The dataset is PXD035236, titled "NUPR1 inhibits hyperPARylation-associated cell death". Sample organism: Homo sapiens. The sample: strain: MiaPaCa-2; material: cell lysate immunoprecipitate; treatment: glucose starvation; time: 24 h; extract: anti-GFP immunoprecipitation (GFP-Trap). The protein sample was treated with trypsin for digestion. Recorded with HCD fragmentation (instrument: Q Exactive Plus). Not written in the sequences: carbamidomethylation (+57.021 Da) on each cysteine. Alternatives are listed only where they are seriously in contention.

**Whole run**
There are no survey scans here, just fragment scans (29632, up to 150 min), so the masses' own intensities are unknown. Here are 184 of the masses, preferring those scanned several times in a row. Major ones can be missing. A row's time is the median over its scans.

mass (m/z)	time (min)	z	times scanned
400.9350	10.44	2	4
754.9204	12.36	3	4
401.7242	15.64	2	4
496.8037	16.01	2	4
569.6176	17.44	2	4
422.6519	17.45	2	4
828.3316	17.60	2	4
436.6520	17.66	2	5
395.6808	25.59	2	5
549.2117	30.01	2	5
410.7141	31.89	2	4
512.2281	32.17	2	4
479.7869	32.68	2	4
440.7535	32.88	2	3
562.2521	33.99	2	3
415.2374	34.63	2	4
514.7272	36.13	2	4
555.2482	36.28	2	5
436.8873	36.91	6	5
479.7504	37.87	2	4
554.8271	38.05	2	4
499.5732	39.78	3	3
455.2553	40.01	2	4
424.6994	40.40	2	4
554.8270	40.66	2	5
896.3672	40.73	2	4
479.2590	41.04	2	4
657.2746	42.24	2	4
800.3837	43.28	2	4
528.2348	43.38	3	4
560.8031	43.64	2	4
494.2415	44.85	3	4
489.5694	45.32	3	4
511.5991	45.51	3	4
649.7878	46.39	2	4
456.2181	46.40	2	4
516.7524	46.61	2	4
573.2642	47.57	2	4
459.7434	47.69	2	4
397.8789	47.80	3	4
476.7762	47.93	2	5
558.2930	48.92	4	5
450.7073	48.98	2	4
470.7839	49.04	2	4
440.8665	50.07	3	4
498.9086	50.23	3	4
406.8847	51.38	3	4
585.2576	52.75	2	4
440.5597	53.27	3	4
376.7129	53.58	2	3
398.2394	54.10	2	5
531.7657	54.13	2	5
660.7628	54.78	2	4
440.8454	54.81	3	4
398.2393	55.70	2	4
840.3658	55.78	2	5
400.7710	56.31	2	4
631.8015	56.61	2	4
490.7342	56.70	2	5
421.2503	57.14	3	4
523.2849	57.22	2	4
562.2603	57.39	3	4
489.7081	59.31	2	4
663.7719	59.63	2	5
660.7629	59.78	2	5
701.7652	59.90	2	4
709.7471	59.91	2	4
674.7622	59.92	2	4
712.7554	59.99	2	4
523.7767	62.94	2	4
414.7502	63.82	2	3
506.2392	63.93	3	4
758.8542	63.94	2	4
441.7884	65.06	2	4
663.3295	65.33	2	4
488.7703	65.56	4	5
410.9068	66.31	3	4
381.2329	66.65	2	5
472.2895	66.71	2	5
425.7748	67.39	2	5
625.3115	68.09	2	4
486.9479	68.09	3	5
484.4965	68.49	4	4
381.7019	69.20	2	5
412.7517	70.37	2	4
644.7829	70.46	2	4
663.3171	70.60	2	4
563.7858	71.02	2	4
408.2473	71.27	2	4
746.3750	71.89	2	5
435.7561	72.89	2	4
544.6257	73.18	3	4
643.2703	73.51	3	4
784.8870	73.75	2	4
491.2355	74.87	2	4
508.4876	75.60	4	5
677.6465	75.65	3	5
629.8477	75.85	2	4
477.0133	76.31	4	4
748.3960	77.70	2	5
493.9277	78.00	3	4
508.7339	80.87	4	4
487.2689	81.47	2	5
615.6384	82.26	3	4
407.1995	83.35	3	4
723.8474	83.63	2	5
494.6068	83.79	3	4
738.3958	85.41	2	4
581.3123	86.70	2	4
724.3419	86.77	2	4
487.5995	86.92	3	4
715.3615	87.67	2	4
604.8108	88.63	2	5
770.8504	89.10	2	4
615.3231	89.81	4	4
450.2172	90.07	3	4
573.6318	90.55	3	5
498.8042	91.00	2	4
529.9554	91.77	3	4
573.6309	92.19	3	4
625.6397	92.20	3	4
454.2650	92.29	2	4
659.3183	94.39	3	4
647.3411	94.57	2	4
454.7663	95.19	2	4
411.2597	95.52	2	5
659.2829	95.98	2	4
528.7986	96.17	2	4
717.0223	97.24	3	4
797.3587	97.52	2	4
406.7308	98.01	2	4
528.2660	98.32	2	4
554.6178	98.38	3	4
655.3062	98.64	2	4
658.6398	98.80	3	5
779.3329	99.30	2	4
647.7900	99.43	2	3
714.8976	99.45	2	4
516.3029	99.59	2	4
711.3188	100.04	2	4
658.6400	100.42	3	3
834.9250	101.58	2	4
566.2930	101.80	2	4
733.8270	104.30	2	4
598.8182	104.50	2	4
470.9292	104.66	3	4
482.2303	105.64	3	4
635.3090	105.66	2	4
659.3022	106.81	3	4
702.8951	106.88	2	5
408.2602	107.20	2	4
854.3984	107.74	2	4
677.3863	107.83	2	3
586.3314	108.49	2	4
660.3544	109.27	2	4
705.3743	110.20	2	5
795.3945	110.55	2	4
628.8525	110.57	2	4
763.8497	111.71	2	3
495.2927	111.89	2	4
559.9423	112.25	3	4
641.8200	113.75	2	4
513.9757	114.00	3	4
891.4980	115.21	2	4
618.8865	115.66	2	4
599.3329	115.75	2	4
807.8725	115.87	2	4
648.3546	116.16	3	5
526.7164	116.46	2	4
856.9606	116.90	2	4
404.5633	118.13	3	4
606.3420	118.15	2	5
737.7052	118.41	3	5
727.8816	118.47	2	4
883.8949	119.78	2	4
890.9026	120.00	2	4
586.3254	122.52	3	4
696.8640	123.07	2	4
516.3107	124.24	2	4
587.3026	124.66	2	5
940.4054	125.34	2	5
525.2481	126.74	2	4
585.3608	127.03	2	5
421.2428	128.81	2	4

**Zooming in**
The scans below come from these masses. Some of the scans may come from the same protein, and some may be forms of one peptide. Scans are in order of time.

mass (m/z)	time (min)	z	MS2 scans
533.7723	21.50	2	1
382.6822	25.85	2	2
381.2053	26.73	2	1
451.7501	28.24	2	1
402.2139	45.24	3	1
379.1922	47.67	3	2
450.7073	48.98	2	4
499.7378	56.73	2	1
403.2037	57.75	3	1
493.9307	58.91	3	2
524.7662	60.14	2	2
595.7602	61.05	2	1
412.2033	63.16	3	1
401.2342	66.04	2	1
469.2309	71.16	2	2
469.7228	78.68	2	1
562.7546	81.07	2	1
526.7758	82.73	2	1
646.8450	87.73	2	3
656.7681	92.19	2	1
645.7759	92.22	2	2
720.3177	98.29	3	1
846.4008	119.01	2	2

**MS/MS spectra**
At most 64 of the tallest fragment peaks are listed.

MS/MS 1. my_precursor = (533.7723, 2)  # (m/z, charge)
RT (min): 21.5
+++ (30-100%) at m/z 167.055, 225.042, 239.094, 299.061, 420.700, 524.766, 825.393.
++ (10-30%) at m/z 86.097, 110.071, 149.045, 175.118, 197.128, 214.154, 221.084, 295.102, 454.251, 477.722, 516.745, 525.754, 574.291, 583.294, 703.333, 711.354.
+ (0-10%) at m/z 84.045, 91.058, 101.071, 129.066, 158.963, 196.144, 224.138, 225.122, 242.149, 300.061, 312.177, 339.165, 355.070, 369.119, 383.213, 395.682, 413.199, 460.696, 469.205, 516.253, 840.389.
Labelled peaks:
- prec-H2O++, 524.766
- y7+, 825.393
- a2+, 214.154
- y4+, 454.251
- y1+, 175.118
- y5+, 583.294
- y6+, 711.354
- H immonium, 110.071
- L/I immonium, 86.097
- a1+, 101.071
- y3+, 383.213
- y2+, 312.177
- b2-H2O+, 224.138
- b3-NH3+, 339.165
- y7++, 413.199
- E-H2O immonium, 84.045
- b2-NH3+, 225.122
- b2+, 242.149
Candidate sequences: {"QINQEAAHR": "99%"}

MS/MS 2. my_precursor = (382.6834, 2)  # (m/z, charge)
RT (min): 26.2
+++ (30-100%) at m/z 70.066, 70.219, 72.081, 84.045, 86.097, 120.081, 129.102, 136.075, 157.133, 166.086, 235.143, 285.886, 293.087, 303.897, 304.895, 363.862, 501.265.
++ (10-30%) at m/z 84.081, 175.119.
Labelled peaks:
- L/I immonium, 86.097
- y3+, 293.087
- E-H2O immonium, 84.045
- K-NH3 immonium, 84.081
Candidate sequences: {"KTLEGGC": "60%"}

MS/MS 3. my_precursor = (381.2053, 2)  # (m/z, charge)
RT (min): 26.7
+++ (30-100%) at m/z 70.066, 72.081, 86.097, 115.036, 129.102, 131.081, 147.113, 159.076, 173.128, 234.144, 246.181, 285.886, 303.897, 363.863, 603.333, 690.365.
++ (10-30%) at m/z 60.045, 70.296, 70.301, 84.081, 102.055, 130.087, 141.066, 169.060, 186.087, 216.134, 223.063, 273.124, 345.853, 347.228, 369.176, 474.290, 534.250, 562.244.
Labelled peaks:
- y1+, 147.113
- V immonium, 72.081
- y1-H2O+, 129.102
- a2+, 131.081
- y5+, 603.333
- y6+, 690.365
- b2+, 159.076
- y2+, 246.181
- y4+, 474.290
- E immonium, 102.055
- K-NH3 immonium, 84.081
- b2-H2O+, 141.066
- S immonium, 60.045
- b4-H2O+, 369.176
- y1-NH3+, 130.087
Candidate sequences: {"ASEVEVK": "99%"}

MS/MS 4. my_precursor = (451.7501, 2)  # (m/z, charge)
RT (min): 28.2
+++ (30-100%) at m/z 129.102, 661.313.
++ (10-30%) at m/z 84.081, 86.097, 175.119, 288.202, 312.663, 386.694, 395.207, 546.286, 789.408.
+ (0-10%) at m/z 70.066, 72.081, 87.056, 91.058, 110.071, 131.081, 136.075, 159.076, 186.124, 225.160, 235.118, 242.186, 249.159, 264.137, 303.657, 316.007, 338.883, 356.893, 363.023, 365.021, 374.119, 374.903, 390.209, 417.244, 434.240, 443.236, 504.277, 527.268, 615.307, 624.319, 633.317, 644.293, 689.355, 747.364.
Labelled peaks:
- y5+, 661.313
- y6++, 395.207
- L/I immonium, 86.097
- y1+, 175.119
- y4+, 546.286
- y2+, 288.202
- y6+, 789.408
- K-NH3 immonium, 84.081
- y6-NH3++, 386.694
- b2+, 242.186
- y3+, 417.244
- b4-NH3++, 235.118
- prec-NH3++, 443.236
- b2-NH3+, 225.160
- y5-NH3+, 644.293
- internal DEE, 374.119
Candidate sequences: {"LKDEEIR": "99%"}

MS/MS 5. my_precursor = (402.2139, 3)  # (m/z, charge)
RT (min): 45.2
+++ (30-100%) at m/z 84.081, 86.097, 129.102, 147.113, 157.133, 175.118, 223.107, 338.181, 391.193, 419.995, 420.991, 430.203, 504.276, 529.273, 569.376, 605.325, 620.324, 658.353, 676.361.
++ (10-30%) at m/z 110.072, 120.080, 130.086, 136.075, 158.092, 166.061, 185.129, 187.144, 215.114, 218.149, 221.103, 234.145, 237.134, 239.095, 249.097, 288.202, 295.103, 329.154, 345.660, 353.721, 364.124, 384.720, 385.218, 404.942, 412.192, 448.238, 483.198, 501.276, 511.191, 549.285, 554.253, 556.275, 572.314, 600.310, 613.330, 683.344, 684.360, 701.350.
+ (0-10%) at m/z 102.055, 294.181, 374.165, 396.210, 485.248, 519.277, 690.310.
Labelled peaks:
- L/I immonium, 86.097
- b4+, 430.203
- y3+, 391.193
- b5+, 529.273
- y5+, 605.325
- y1+, 175.118
- y4+, 504.276
- y6+, 676.361
- y6-H2O+, 658.353
- b6+, 600.310
- b3+, 329.154
- a5+, 501.276
- a6+, 572.314
- b4-H2O+, 412.192
- b7-H2O+, 683.344
- y1-NH3+, 158.092
- b7+, 701.350
- y3-NH3+, 374.165
- prec-H2O+++, 396.210
- E immonium, 102.055
Candidate sequences: {"RGDTVATLSER": "99%"}

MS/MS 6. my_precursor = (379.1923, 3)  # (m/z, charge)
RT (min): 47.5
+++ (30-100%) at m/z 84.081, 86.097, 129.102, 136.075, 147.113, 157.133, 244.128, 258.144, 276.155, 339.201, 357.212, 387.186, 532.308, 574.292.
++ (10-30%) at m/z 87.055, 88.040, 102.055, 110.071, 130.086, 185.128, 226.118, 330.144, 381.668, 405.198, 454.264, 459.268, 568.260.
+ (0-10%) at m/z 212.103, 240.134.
Labelled peaks:
- L/I immonium, 86.097
- y1-H2O+, 129.102
- Y immonium, 136.075
- y2-H2O+, 258.144
- b3+, 357.212
- y3-H2O+, 387.186
- K-NH3 immonium, 84.081
- y1+, 147.113
- y2+, 276.155
- b3-H2O+, 339.201
- b2+, 244.128
- N immonium, 87.055
- y1-NH3+, 130.086
- b2-H2O+, 226.118
- y4+, 568.260
- a1+, 88.040
- y6-NH3++, 381.668
- y3+, 405.198
- b4+, 454.264
- E immonium, 102.055
- internal PN, 212.103
Candidate sequences: {"DKLPNYEEK": "99%"}

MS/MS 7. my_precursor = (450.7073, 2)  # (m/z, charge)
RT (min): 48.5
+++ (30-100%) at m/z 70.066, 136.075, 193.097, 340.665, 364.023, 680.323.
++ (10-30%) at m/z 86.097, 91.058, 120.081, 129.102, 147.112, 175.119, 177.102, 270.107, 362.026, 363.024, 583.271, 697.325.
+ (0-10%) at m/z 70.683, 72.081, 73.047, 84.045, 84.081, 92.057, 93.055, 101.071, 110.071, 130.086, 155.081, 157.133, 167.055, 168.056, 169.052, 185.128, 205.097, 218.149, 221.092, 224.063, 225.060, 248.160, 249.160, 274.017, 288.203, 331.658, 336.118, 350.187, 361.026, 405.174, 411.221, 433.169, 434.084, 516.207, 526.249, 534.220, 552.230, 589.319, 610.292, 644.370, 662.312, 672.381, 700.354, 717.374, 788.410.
Labelled peaks:
- y6++, 340.665
- a2+, 193.097
- y6+, 680.323
- Y immonium, 136.075
- P immonium, 70.066
- y5+, 583.271
- y1-H2O+, 129.102
- y1+, 147.112
- internal PGD, 270.107
- b2+, 221.092
- internal YPGD, 433.169
- y3+, 411.221
- K-NH3 immonium, 84.081
- y1-NH3+, 130.086
- y2+, 248.160
- y4+, 526.249
- internal PGDYT, 534.220
- y6-H2O+, 662.312
- internal GDY, 336.118
- internal PG, 155.081
- y6-H2O++, 331.658
Candidate sequences: {"GYPGDYTK": "99%"}

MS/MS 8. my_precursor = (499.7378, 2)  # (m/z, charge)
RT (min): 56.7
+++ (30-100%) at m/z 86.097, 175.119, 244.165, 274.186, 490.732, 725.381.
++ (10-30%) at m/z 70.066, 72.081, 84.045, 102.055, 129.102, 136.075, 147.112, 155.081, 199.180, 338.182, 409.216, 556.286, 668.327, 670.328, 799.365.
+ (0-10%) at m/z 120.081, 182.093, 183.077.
Labelled peaks:
- prec-H2O++, 490.732
- y1+, 175.119
- y3+, 409.216
- y6+, 799.365
- y2+, 338.182
- E immonium, 102.055
- y5+, 670.328
- y4+, 556.286
- E-H2O immonium, 84.045
- Y immonium, 136.075
- b2-H2O+, 182.093
- b2-NH3+, 183.077
- F immonium, 120.081
Candidate sequences: {"QAENFAYR": "99%"}

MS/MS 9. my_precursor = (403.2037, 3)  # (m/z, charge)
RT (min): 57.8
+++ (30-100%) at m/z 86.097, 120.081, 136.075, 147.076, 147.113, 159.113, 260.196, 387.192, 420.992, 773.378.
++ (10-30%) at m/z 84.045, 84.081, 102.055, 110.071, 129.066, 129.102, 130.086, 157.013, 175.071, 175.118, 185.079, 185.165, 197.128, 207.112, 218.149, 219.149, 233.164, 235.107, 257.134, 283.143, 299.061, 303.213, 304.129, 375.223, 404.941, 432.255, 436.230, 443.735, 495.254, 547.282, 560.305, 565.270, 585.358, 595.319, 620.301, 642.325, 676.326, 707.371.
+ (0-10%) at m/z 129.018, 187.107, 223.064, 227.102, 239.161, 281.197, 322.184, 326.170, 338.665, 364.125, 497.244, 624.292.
Labelled peaks:
- y6++, 387.192
- F immonium, 120.081
- L/I immonium, 86.097
- y6+, 773.378
- a2+, 147.076
- y1+, 175.118
- E immonium, 102.055
- b2+, 175.071
- y5+, 676.326
- y4+, 547.282
- K-NH3 immonium, 84.081
- E-H2O immonium, 84.045
- y7++, 443.735
- y3+, 432.255
- y2+, 303.213
- b3-H2O+, 304.129
- y5++, 338.665
Candidate sequences: {"SSFLPEDEKR": "99%"}

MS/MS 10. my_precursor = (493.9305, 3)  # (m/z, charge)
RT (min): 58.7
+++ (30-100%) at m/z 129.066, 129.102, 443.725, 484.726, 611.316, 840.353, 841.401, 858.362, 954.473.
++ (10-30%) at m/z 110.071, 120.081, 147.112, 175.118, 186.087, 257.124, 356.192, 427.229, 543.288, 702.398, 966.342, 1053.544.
Labelled peaks:
- y7+, 841.401
- y5+, 611.316
- y1-H2O+, 129.102
- b2+, 129.066
- y8+, 954.473
- b4+, 257.124
- y9+, 1053.544
- y1+, 147.112
- b6+, 427.229
- b3+, 186.087
- H immonium, 110.071
Candidate sequences: {"AGGAAVVITEPEHTK": "99%"}

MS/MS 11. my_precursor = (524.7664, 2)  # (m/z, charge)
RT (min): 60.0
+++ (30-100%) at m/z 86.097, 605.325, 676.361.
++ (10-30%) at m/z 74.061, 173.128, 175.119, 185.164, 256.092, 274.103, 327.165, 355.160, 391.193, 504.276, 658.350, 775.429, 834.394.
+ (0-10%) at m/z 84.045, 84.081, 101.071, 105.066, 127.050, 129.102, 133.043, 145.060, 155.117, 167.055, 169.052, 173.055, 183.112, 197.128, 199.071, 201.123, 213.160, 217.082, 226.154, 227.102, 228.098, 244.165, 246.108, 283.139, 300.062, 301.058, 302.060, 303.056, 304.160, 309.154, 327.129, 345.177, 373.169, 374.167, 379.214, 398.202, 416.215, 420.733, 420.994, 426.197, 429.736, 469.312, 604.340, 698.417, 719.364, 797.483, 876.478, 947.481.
Compared with scan 5, the neutral mass is about 156.10 Da lighter. The peaks in common include that scan's y1+, y3+, y4+, y5+ and y6+. Shifted by that mass: scan 5's b3+ to 173.055 (b2+ here), b4+ to 274.103 (b3+ here), b5+ to 373.169 (b4+ here).
Labelled peaks:
- y6+, 676.361
- y5+, 605.325
- L/I immonium, 86.097
- b3+, 274.103
- b3-H2O+, 256.092
- T immonium, 74.061
- y7+, 775.429
- internal TV-CO, 173.128
- y3+, 391.193
- y4+, 504.276
- y1+, 175.119
- b4-H2O+, 355.160
- internal TV, 201.123
- E-H2O immonium, 84.045
- internal TV-H2O, 183.112
- b2+, 173.055
- y8+, 876.478
- y3-NH3+, 374.167
- a4+, 345.177
- b4+, 373.169
- b5-H2O+, 426.197
- internal DT, 217.082
- a3+, 246.108
- a2+, 145.060
- y8-H2O++, 429.736
- internal DT-H2O, 199.071
- y7-H2O++, 379.214
- y2+, 304.160
Candidate sequences: {"GDTVATLSER": "99%"}
Apparently also in the isolation window: VIDDTNITR, 2+, precursor 523.78. Ions: b2+ 213.160, y5+ 604.340, y6+ 719.364, y7+ 834.394, y8+ 947.481

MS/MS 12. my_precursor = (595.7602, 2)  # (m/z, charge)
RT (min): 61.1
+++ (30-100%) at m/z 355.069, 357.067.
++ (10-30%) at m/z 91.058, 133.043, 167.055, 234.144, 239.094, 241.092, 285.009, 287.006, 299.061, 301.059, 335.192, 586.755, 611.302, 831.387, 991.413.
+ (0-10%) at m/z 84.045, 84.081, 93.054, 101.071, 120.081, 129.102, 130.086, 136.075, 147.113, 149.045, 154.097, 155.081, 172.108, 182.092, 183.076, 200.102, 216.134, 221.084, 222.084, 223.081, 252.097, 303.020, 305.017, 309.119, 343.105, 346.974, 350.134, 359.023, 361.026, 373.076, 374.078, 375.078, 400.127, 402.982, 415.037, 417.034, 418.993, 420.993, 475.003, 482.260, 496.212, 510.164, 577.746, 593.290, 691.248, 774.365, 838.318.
Labelled peaks:
- prec-H2O++, 586.755
- C(cam) immonium, 133.043
- y7+, 831.387
- y5+, 611.302
- y2+, 234.144
- y8+, 991.413
- y3+, 335.192
- y4+, 482.260
- a2+, 172.108
- b3-NH3+, 343.105
- y1+, 147.113
- b2+, 200.102
- y1-H2O+, 129.102
- b2-H2O+, 182.092
- y6+, 774.365
- b2-NH3+, 183.076
- b4-NH3+, 400.127
- Y immonium, 136.075
- b6-H2O+, 691.248
- y8++, 496.212
- a1+, 101.071
- K-NH3 immonium, 84.081
- E-H2O immonium, 84.045
- b7-H2O+, 838.318
- y5-H2O+, 593.290
- y1-NH3+, 130.086
- F immonium, 120.081
- y2-H2O+, 216.134
- internal CGYE, 510.164
- internal GYE, 350.134
Candidate sequences: {"QACGYEFTSK": "99%"}

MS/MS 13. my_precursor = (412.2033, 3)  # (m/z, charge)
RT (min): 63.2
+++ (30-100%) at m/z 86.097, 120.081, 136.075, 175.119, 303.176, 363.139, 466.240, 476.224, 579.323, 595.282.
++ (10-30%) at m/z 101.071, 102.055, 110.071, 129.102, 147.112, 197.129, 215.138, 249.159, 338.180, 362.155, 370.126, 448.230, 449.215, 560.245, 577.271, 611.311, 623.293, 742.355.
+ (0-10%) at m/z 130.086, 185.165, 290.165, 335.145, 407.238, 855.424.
Labelled peaks:
- F immonium, 120.081
- L/I immonium, 86.097
- y3+, 466.240
- b3-NH3+, 363.139
- Y immonium, 136.075
- y1+, 175.119
- b4-NH3+, 476.224
- y4+, 595.282
- y5+, 742.355
- H immonium, 110.071
- E immonium, 102.055
- y2+, 338.180
- y3-H2O+, 448.230
- b7++, 449.215
- b3-H2O+, 362.155
- a1+, 101.071
- y4-H2O+, 577.271
- b5-NH3+, 623.293
- y6+, 855.424
Candidate sequences: {"QNHLFEQYR": "99%"}

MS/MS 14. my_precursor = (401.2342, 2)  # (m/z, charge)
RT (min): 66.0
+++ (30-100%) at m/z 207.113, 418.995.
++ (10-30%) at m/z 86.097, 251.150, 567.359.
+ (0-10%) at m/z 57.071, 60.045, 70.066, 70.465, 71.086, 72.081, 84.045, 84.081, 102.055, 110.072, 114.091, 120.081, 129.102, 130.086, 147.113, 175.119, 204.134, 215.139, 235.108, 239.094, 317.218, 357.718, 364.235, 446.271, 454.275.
Labelled peaks:
- a2+, 207.113
- L/I immonium, 86.097
- y5+, 567.359
- internal LH, 251.150
- y4+, 454.275
- y3+, 317.218
- b2+, 235.108
- F immonium, 120.081
- y1-H2O+, 129.102
- K-NH3 immonium, 84.081
- y1+, 147.113
- H immonium, 110.072
- y6++, 357.718
- y2+, 204.134
- a1+, 60.045
- internal LHI, 364.235
- y1-NH3+, 130.086
Candidate sequences: {"SFLHIGK": "99%"}

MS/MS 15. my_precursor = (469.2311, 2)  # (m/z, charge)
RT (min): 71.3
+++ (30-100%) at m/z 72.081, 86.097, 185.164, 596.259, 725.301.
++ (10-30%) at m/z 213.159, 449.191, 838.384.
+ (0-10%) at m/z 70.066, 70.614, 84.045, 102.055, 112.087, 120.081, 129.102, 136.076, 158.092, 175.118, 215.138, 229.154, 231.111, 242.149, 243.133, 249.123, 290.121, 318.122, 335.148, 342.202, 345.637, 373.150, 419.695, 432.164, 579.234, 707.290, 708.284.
Labelled peaks:
- y5+, 725.301
- a2+, 185.164
- V immonium, 72.081
- L/I immonium, 86.097
- y4+, 596.259
- b2+, 213.159
- y6+, 838.384
- y3+, 449.191
- y5-H2O+, 707.290
- internal LE-CO, 215.138
- internal LE, 243.133
- y1+, 175.118
- y3-NH3+, 432.164
- y2-NH3+, 318.122
- y2+, 335.148
- F immonium, 120.081
- E immonium, 102.055
- b3+, 342.202
- y4-NH3+, 579.234
- y1-NH3+, 158.092
- y6++, 419.695
- E-H2O immonium, 84.045
- R-NH3 immonium, 112.087
- y4-NH3++, 290.121
Candidate sequences: {"VLEFNCR": "99%"}

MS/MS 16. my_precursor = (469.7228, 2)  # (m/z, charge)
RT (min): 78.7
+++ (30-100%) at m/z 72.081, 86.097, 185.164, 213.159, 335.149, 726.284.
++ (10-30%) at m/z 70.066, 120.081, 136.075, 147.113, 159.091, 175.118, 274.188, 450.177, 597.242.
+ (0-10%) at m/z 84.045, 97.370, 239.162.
Against scan 15, the neutral mass is about 0.98 Da heavier. The peaks in common include that scan's b2+, y1+ and y2+. Moved by the same mass: scan 15's y3+ to 450.177, y4+ to 597.242, y5+ to 726.284.
Labelled peaks:
- L/I immonium, 86.097
- V immonium, 72.081
- y2+, 335.149
- a2+, 185.164
- b2+, 213.159
- y5+, 726.284
- y4+, 597.242
- F immonium, 120.081
- y3+, 450.177
- y1+, 175.118
- E-H2O immonium, 84.045
Candidate sequences: {"VLEFN[Deamidated]CR": "99%"}

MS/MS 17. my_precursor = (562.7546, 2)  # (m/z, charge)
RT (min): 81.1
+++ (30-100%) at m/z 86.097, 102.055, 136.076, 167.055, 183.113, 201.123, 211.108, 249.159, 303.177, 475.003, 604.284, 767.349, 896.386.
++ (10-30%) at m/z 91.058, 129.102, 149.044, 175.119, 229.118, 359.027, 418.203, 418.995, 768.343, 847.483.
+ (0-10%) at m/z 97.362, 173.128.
Labelled peaks:
- Y immonium, 136.076
- a2+, 201.123
- y2+, 303.177
- y4+, 604.284
- y5+, 767.349
- a1+, 102.055
- y6+, 896.386
- b2-H2O+, 211.108
- y3+, 418.203
- y1+, 175.119
- b2+, 229.118
Candidate sequences: {"EVEYWDQR": "99%"}

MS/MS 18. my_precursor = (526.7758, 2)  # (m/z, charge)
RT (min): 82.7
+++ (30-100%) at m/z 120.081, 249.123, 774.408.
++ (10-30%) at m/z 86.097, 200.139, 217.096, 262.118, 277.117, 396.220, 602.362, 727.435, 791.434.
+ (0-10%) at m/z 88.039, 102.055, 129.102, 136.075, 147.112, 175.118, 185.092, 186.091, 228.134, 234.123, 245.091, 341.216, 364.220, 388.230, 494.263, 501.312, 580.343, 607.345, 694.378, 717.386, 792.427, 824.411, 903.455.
Labelled peaks:
- F immonium, 120.081
- y7-NH3+, 774.408
- y7++, 396.220
- y7+, 791.434
- L/I immonium, 86.097
- y7-CH4SO+, 727.435
- b2+, 262.118
- b2-NH3+, 245.091
- y6+, 694.378
- y4+, 494.263
- a2+, 234.123
- y5+, 607.345
- y7-CH4SO++, 364.220
- internal PS, 185.092
- y1-H2O+, 129.102
- y1+, 147.112
Candidate sequences: {"FNPSISM[Oxidation]IK": "99%"}
Apparently also in the isolation window: FEGDTLVNR, 2+, precursor 525.76. Ions: y1+ 175.118, b2+ 277.117, y3+ 388.230, y4+ 501.312, y5+ 602.362, y6+ 717.386, y8+ 903.455

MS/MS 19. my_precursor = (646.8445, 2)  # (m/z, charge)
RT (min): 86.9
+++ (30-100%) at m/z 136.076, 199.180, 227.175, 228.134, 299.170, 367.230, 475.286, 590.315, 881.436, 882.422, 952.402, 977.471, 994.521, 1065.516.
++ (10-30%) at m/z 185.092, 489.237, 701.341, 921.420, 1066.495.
Labelled peaks:
- b3+, 299.170
- b2+, 228.134
- y7+, 881.436
- y5+, 590.315
- y8+, 994.521
- y4+, 475.286
- Y immonium, 136.076
- y6-NH3+, 701.341
Candidate sequences: {"LNAIYQN[Deamidated]NLTK": "90%", "LNAIYQNN[Deamidated]LTK": "5%"}

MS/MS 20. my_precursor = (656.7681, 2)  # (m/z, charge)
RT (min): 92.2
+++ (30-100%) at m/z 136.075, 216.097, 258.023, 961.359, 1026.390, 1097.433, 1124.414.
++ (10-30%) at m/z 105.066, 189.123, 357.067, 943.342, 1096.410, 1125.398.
Labelled peaks:
- Y immonium, 136.075
- y10+, 1097.433
- b2+, 216.097
- b10+, 1124.414
- b9+, 961.359
- y9+, 1026.390
- a10+, 1096.410
- y2+, 189.123
- b9-H2O+, 943.342
Candidate sequences: {"SQASADEYSYVA and a sodium ion in place of a proton (+21.982 Da), position not fixed by the fragments": "40%"}

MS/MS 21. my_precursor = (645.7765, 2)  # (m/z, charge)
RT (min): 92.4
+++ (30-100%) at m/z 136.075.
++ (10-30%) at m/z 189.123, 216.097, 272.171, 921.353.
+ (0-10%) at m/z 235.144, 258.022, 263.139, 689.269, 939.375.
Labelled peaks:
- Y immonium, 136.075
- y2+, 189.123
- b2+, 216.097
- b9-H2O+, 921.353
- b7+, 689.269
- internal YV, 263.139
- b9+, 939.375
- internal YV-CO, 235.144
Candidate sequences: {"SQASADEYSYVA": "90%"}

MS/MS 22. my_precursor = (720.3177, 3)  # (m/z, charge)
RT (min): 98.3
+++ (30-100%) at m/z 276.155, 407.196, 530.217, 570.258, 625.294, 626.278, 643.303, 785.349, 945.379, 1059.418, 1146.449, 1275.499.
Labelled peaks:
- b6-NH3+, 626.278
- y9+, 1146.449
- b6+, 643.303
- y8+, 1059.418
- y4+, 570.258
- y7+, 945.379
- y6+, 785.349
- b5+, 530.217
- y10+, 1275.499
- b6-H2O+, 625.294
- y3+, 407.196
- y2+, 276.155
Candidate sequences: {"QEASNLLQESNCSQYMEK": "99%"}

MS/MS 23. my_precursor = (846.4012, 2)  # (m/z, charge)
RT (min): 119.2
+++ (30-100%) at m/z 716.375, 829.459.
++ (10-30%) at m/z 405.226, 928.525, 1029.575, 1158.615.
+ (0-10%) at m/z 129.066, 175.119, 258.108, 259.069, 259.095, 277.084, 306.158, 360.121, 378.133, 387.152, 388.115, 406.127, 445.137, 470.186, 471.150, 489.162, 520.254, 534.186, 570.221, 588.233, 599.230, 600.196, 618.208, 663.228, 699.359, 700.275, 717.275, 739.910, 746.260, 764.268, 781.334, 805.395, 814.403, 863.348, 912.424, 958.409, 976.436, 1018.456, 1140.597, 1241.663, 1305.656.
Labelled peaks:
- y6+, 716.375
- y7+, 829.459
- y9+, 1029.575
- y8+, 928.525
- y10+, 1158.615
- y3+, 405.226
- internal EM[Oxidation], 277.084
- internal EEM[Oxidation]-H2O, 388.115
- y11+, 1305.656
- internal EEM[Oxidation], 406.127
- b2+, 129.066
- b8+, 863.348
- b3+, 258.108
- b4+, 387.152
- y1+, 175.119
- y4+, 520.254
- b6-CH4SO+, 599.230
- y10-H2O+, 1140.597
- b7-H2O+, 746.260
- b9-H2O+, 958.409
- y2+, 306.158
- b5+, 534.186
- b7-CH4SO+, 700.275
- prec-CH4SO++, 814.403
- b6+, 663.228
- b9-CH4SO+, 912.424
- internal M[Oxidation]ET, 378.133
- b5-CH4SO+, 470.186
- internal M[Oxidation]ET-H2O, 360.121
- internal EE, 259.095
- b9+, 976.436
Candidate sequences: {"GAEEM[Oxidation]ETVIPVDVMR": "99%"}

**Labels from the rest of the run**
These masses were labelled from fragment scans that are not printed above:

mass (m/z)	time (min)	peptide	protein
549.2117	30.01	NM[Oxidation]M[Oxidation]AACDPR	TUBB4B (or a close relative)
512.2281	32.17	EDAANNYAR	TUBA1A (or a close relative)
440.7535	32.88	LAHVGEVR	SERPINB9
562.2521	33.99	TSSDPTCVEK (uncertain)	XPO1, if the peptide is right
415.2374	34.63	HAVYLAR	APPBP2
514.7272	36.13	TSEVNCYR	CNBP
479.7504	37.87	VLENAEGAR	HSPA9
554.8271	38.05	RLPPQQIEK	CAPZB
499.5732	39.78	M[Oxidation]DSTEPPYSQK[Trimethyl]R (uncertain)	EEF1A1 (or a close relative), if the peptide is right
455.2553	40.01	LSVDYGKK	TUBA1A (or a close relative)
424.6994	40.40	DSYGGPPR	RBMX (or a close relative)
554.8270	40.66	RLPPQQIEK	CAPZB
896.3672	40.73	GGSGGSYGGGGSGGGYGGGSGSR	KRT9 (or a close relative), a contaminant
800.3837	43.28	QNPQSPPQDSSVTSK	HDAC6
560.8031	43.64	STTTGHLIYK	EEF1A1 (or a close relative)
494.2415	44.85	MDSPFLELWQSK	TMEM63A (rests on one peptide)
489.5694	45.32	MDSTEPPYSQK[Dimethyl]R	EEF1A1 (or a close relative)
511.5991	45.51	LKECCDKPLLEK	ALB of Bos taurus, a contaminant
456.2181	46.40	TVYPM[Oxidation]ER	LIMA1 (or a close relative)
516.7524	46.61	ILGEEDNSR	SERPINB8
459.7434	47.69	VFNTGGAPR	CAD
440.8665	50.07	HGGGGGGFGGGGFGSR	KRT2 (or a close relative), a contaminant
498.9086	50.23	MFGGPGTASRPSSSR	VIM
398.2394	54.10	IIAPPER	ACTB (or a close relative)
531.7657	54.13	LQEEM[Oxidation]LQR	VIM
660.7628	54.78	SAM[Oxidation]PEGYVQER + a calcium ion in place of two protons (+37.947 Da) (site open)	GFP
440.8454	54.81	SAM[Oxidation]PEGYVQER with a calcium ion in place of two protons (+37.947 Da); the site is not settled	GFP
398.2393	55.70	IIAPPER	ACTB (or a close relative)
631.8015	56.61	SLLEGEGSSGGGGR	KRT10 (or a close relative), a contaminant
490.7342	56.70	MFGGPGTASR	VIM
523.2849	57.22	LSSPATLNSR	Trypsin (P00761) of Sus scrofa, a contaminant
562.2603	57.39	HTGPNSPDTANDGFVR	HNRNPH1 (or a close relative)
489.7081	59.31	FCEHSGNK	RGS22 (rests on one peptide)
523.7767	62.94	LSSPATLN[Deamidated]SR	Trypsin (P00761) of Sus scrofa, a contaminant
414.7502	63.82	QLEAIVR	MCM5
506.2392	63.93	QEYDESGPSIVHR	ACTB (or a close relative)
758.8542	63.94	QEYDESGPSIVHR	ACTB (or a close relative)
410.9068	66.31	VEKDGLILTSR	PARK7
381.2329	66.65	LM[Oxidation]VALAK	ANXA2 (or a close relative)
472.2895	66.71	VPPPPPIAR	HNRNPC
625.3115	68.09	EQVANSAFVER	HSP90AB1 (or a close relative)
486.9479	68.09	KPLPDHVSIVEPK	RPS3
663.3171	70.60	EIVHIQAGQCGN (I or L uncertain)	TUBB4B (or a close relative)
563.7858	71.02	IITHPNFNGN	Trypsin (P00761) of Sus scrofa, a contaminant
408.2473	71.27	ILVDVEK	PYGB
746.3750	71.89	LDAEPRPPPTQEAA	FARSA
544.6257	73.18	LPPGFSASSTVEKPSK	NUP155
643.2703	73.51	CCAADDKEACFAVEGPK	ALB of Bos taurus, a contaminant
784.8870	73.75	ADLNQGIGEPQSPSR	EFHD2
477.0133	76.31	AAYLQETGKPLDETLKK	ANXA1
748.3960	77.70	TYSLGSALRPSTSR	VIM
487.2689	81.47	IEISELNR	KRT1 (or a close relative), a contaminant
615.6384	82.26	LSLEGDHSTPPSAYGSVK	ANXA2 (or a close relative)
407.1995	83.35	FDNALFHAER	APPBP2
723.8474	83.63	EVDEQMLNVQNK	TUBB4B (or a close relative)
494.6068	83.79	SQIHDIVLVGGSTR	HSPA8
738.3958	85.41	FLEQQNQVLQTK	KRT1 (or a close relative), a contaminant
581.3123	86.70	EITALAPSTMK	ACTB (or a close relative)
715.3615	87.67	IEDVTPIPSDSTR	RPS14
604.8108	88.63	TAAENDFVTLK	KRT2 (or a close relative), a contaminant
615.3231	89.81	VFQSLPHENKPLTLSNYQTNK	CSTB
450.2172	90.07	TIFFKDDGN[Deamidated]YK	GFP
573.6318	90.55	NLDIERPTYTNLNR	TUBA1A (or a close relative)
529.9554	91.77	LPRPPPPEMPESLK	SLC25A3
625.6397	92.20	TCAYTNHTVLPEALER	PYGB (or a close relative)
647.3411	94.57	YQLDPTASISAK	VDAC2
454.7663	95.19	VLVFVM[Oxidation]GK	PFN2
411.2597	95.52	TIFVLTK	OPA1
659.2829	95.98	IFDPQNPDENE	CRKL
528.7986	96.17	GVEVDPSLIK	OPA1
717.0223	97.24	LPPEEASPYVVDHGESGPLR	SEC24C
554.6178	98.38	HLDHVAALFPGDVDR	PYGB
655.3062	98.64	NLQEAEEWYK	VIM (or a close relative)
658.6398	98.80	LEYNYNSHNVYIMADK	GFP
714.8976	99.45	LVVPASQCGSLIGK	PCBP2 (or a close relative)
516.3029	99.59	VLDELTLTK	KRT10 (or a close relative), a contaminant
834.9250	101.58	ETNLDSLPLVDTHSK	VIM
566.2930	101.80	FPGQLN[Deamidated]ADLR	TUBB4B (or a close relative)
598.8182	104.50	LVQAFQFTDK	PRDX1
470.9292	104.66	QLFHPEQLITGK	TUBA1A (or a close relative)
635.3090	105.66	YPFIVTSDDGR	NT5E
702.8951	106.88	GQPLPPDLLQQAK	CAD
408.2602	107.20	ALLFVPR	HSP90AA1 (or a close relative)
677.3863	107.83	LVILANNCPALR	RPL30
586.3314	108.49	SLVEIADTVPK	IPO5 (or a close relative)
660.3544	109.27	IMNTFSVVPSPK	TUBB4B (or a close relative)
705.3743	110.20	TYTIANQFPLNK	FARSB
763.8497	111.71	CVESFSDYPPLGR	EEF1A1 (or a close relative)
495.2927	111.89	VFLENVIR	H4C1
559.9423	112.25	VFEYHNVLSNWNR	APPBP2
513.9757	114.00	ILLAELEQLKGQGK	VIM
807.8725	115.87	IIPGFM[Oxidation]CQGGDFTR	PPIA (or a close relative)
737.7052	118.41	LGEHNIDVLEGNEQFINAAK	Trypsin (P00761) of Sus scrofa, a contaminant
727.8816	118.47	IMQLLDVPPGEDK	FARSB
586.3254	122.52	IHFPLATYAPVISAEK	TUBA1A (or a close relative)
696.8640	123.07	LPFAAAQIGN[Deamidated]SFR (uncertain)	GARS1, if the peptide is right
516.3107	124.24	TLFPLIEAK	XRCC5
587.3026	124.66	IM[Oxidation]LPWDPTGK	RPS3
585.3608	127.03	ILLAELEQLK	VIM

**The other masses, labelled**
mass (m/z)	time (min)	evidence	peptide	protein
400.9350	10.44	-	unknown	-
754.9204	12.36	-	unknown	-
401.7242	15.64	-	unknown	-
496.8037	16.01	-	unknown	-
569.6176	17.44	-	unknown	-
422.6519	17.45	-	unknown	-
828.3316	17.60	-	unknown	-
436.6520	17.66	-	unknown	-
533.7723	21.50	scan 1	QINQEAAHR	NEDD4L
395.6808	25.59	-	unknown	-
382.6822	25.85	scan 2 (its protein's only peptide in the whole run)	KTLEGGC (uncertain)	NDUFAF8, if the peptide is right (rests on one peptide)
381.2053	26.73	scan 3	ASEVEVK	LRRFIP1
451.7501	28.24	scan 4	LKDEEIR	CUL2
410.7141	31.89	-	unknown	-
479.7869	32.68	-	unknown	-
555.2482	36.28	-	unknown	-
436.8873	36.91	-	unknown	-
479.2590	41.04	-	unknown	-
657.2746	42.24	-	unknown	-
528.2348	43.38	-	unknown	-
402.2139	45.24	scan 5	RGDTVATLSER	GART
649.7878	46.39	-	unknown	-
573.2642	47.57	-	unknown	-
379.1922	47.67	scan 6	DKLPNYEEK	ADI1
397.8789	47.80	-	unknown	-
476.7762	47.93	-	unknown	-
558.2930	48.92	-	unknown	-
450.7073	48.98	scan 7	GYPGDYTK	GART
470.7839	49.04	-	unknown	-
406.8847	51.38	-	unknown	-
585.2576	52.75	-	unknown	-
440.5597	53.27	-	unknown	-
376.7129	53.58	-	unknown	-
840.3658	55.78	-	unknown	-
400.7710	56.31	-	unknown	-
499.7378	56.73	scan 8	QAENFAYR	SIAH1 (or a close relative)
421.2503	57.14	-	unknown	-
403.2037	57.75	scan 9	SSFLPEDEKR	ADA
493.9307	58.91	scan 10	AGGAAVVITEPEHTK	RCC2
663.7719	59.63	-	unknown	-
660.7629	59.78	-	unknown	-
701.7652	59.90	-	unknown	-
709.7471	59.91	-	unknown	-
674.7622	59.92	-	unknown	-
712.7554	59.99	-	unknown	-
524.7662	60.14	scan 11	GDTVATLSER	GART
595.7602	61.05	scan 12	QACGYEFTSK	CUL2
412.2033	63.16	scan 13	QNHLFEQYR	CARS1
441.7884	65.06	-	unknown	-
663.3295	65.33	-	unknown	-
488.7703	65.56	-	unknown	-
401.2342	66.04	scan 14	SFLHIGK	GMDS
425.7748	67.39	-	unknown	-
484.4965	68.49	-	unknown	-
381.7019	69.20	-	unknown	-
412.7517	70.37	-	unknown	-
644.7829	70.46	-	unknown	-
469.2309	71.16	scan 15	VLEFNCR	GART
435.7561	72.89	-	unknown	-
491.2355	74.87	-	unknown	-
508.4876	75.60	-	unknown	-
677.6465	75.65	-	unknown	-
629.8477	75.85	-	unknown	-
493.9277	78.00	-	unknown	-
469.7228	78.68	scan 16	VLEFN[Deamidated]CR	GART
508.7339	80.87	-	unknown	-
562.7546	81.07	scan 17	EVEYWDQR	EEF1AKMT4 (or a close relative)
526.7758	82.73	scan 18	FNPSISM[Oxidation]IK	CUL2
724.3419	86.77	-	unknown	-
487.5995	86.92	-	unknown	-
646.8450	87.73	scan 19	LNAIYQN[Deamidated]NLTK (site uncertain)	GSR
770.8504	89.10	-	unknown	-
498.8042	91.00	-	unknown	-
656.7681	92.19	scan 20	SQASADEYSYVA, carrying a sodium ion in place of a proton (+21.982 Da) at an undetermined site (only a guess)	CUL2, if the peptide is right
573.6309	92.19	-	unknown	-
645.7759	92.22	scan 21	SQASADEYSYVA	CUL2
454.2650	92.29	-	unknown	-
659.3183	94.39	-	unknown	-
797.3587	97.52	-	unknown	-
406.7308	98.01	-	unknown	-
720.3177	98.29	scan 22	QEASNLLQESNCSQYMEK	CUL2
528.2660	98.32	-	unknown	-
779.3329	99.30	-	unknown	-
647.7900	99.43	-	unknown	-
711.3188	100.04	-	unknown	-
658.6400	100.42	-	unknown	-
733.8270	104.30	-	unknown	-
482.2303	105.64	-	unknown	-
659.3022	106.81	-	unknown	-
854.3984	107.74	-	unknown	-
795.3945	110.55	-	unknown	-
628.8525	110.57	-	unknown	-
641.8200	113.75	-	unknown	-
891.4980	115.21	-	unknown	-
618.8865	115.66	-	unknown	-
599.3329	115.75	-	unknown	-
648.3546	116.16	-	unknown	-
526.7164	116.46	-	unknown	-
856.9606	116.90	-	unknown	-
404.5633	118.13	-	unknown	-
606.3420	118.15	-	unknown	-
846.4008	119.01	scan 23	GAEEM[Oxidation]ETVIPVDVMR	PARK7
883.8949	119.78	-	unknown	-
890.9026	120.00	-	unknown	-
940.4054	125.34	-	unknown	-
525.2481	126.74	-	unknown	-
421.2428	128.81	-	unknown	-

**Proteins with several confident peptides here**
- Scans 4, 12, 18, 21 and 22: 5 peptides of Cullin-2 (CUL2, Q13617). These scans cover residues 221-238, 243-249, 463-472, 711-719 and 734-745 of its 745 residues. Scan 20 may belong here too.
- Scans 5, 7, 11, 15 and 16: 4 peptides of Trifunctional purine biosynthetic protein adenosine-3 (GART, P22102). These scans cover residues 286-292, 343-350 and 965-975 of its 1010 residues.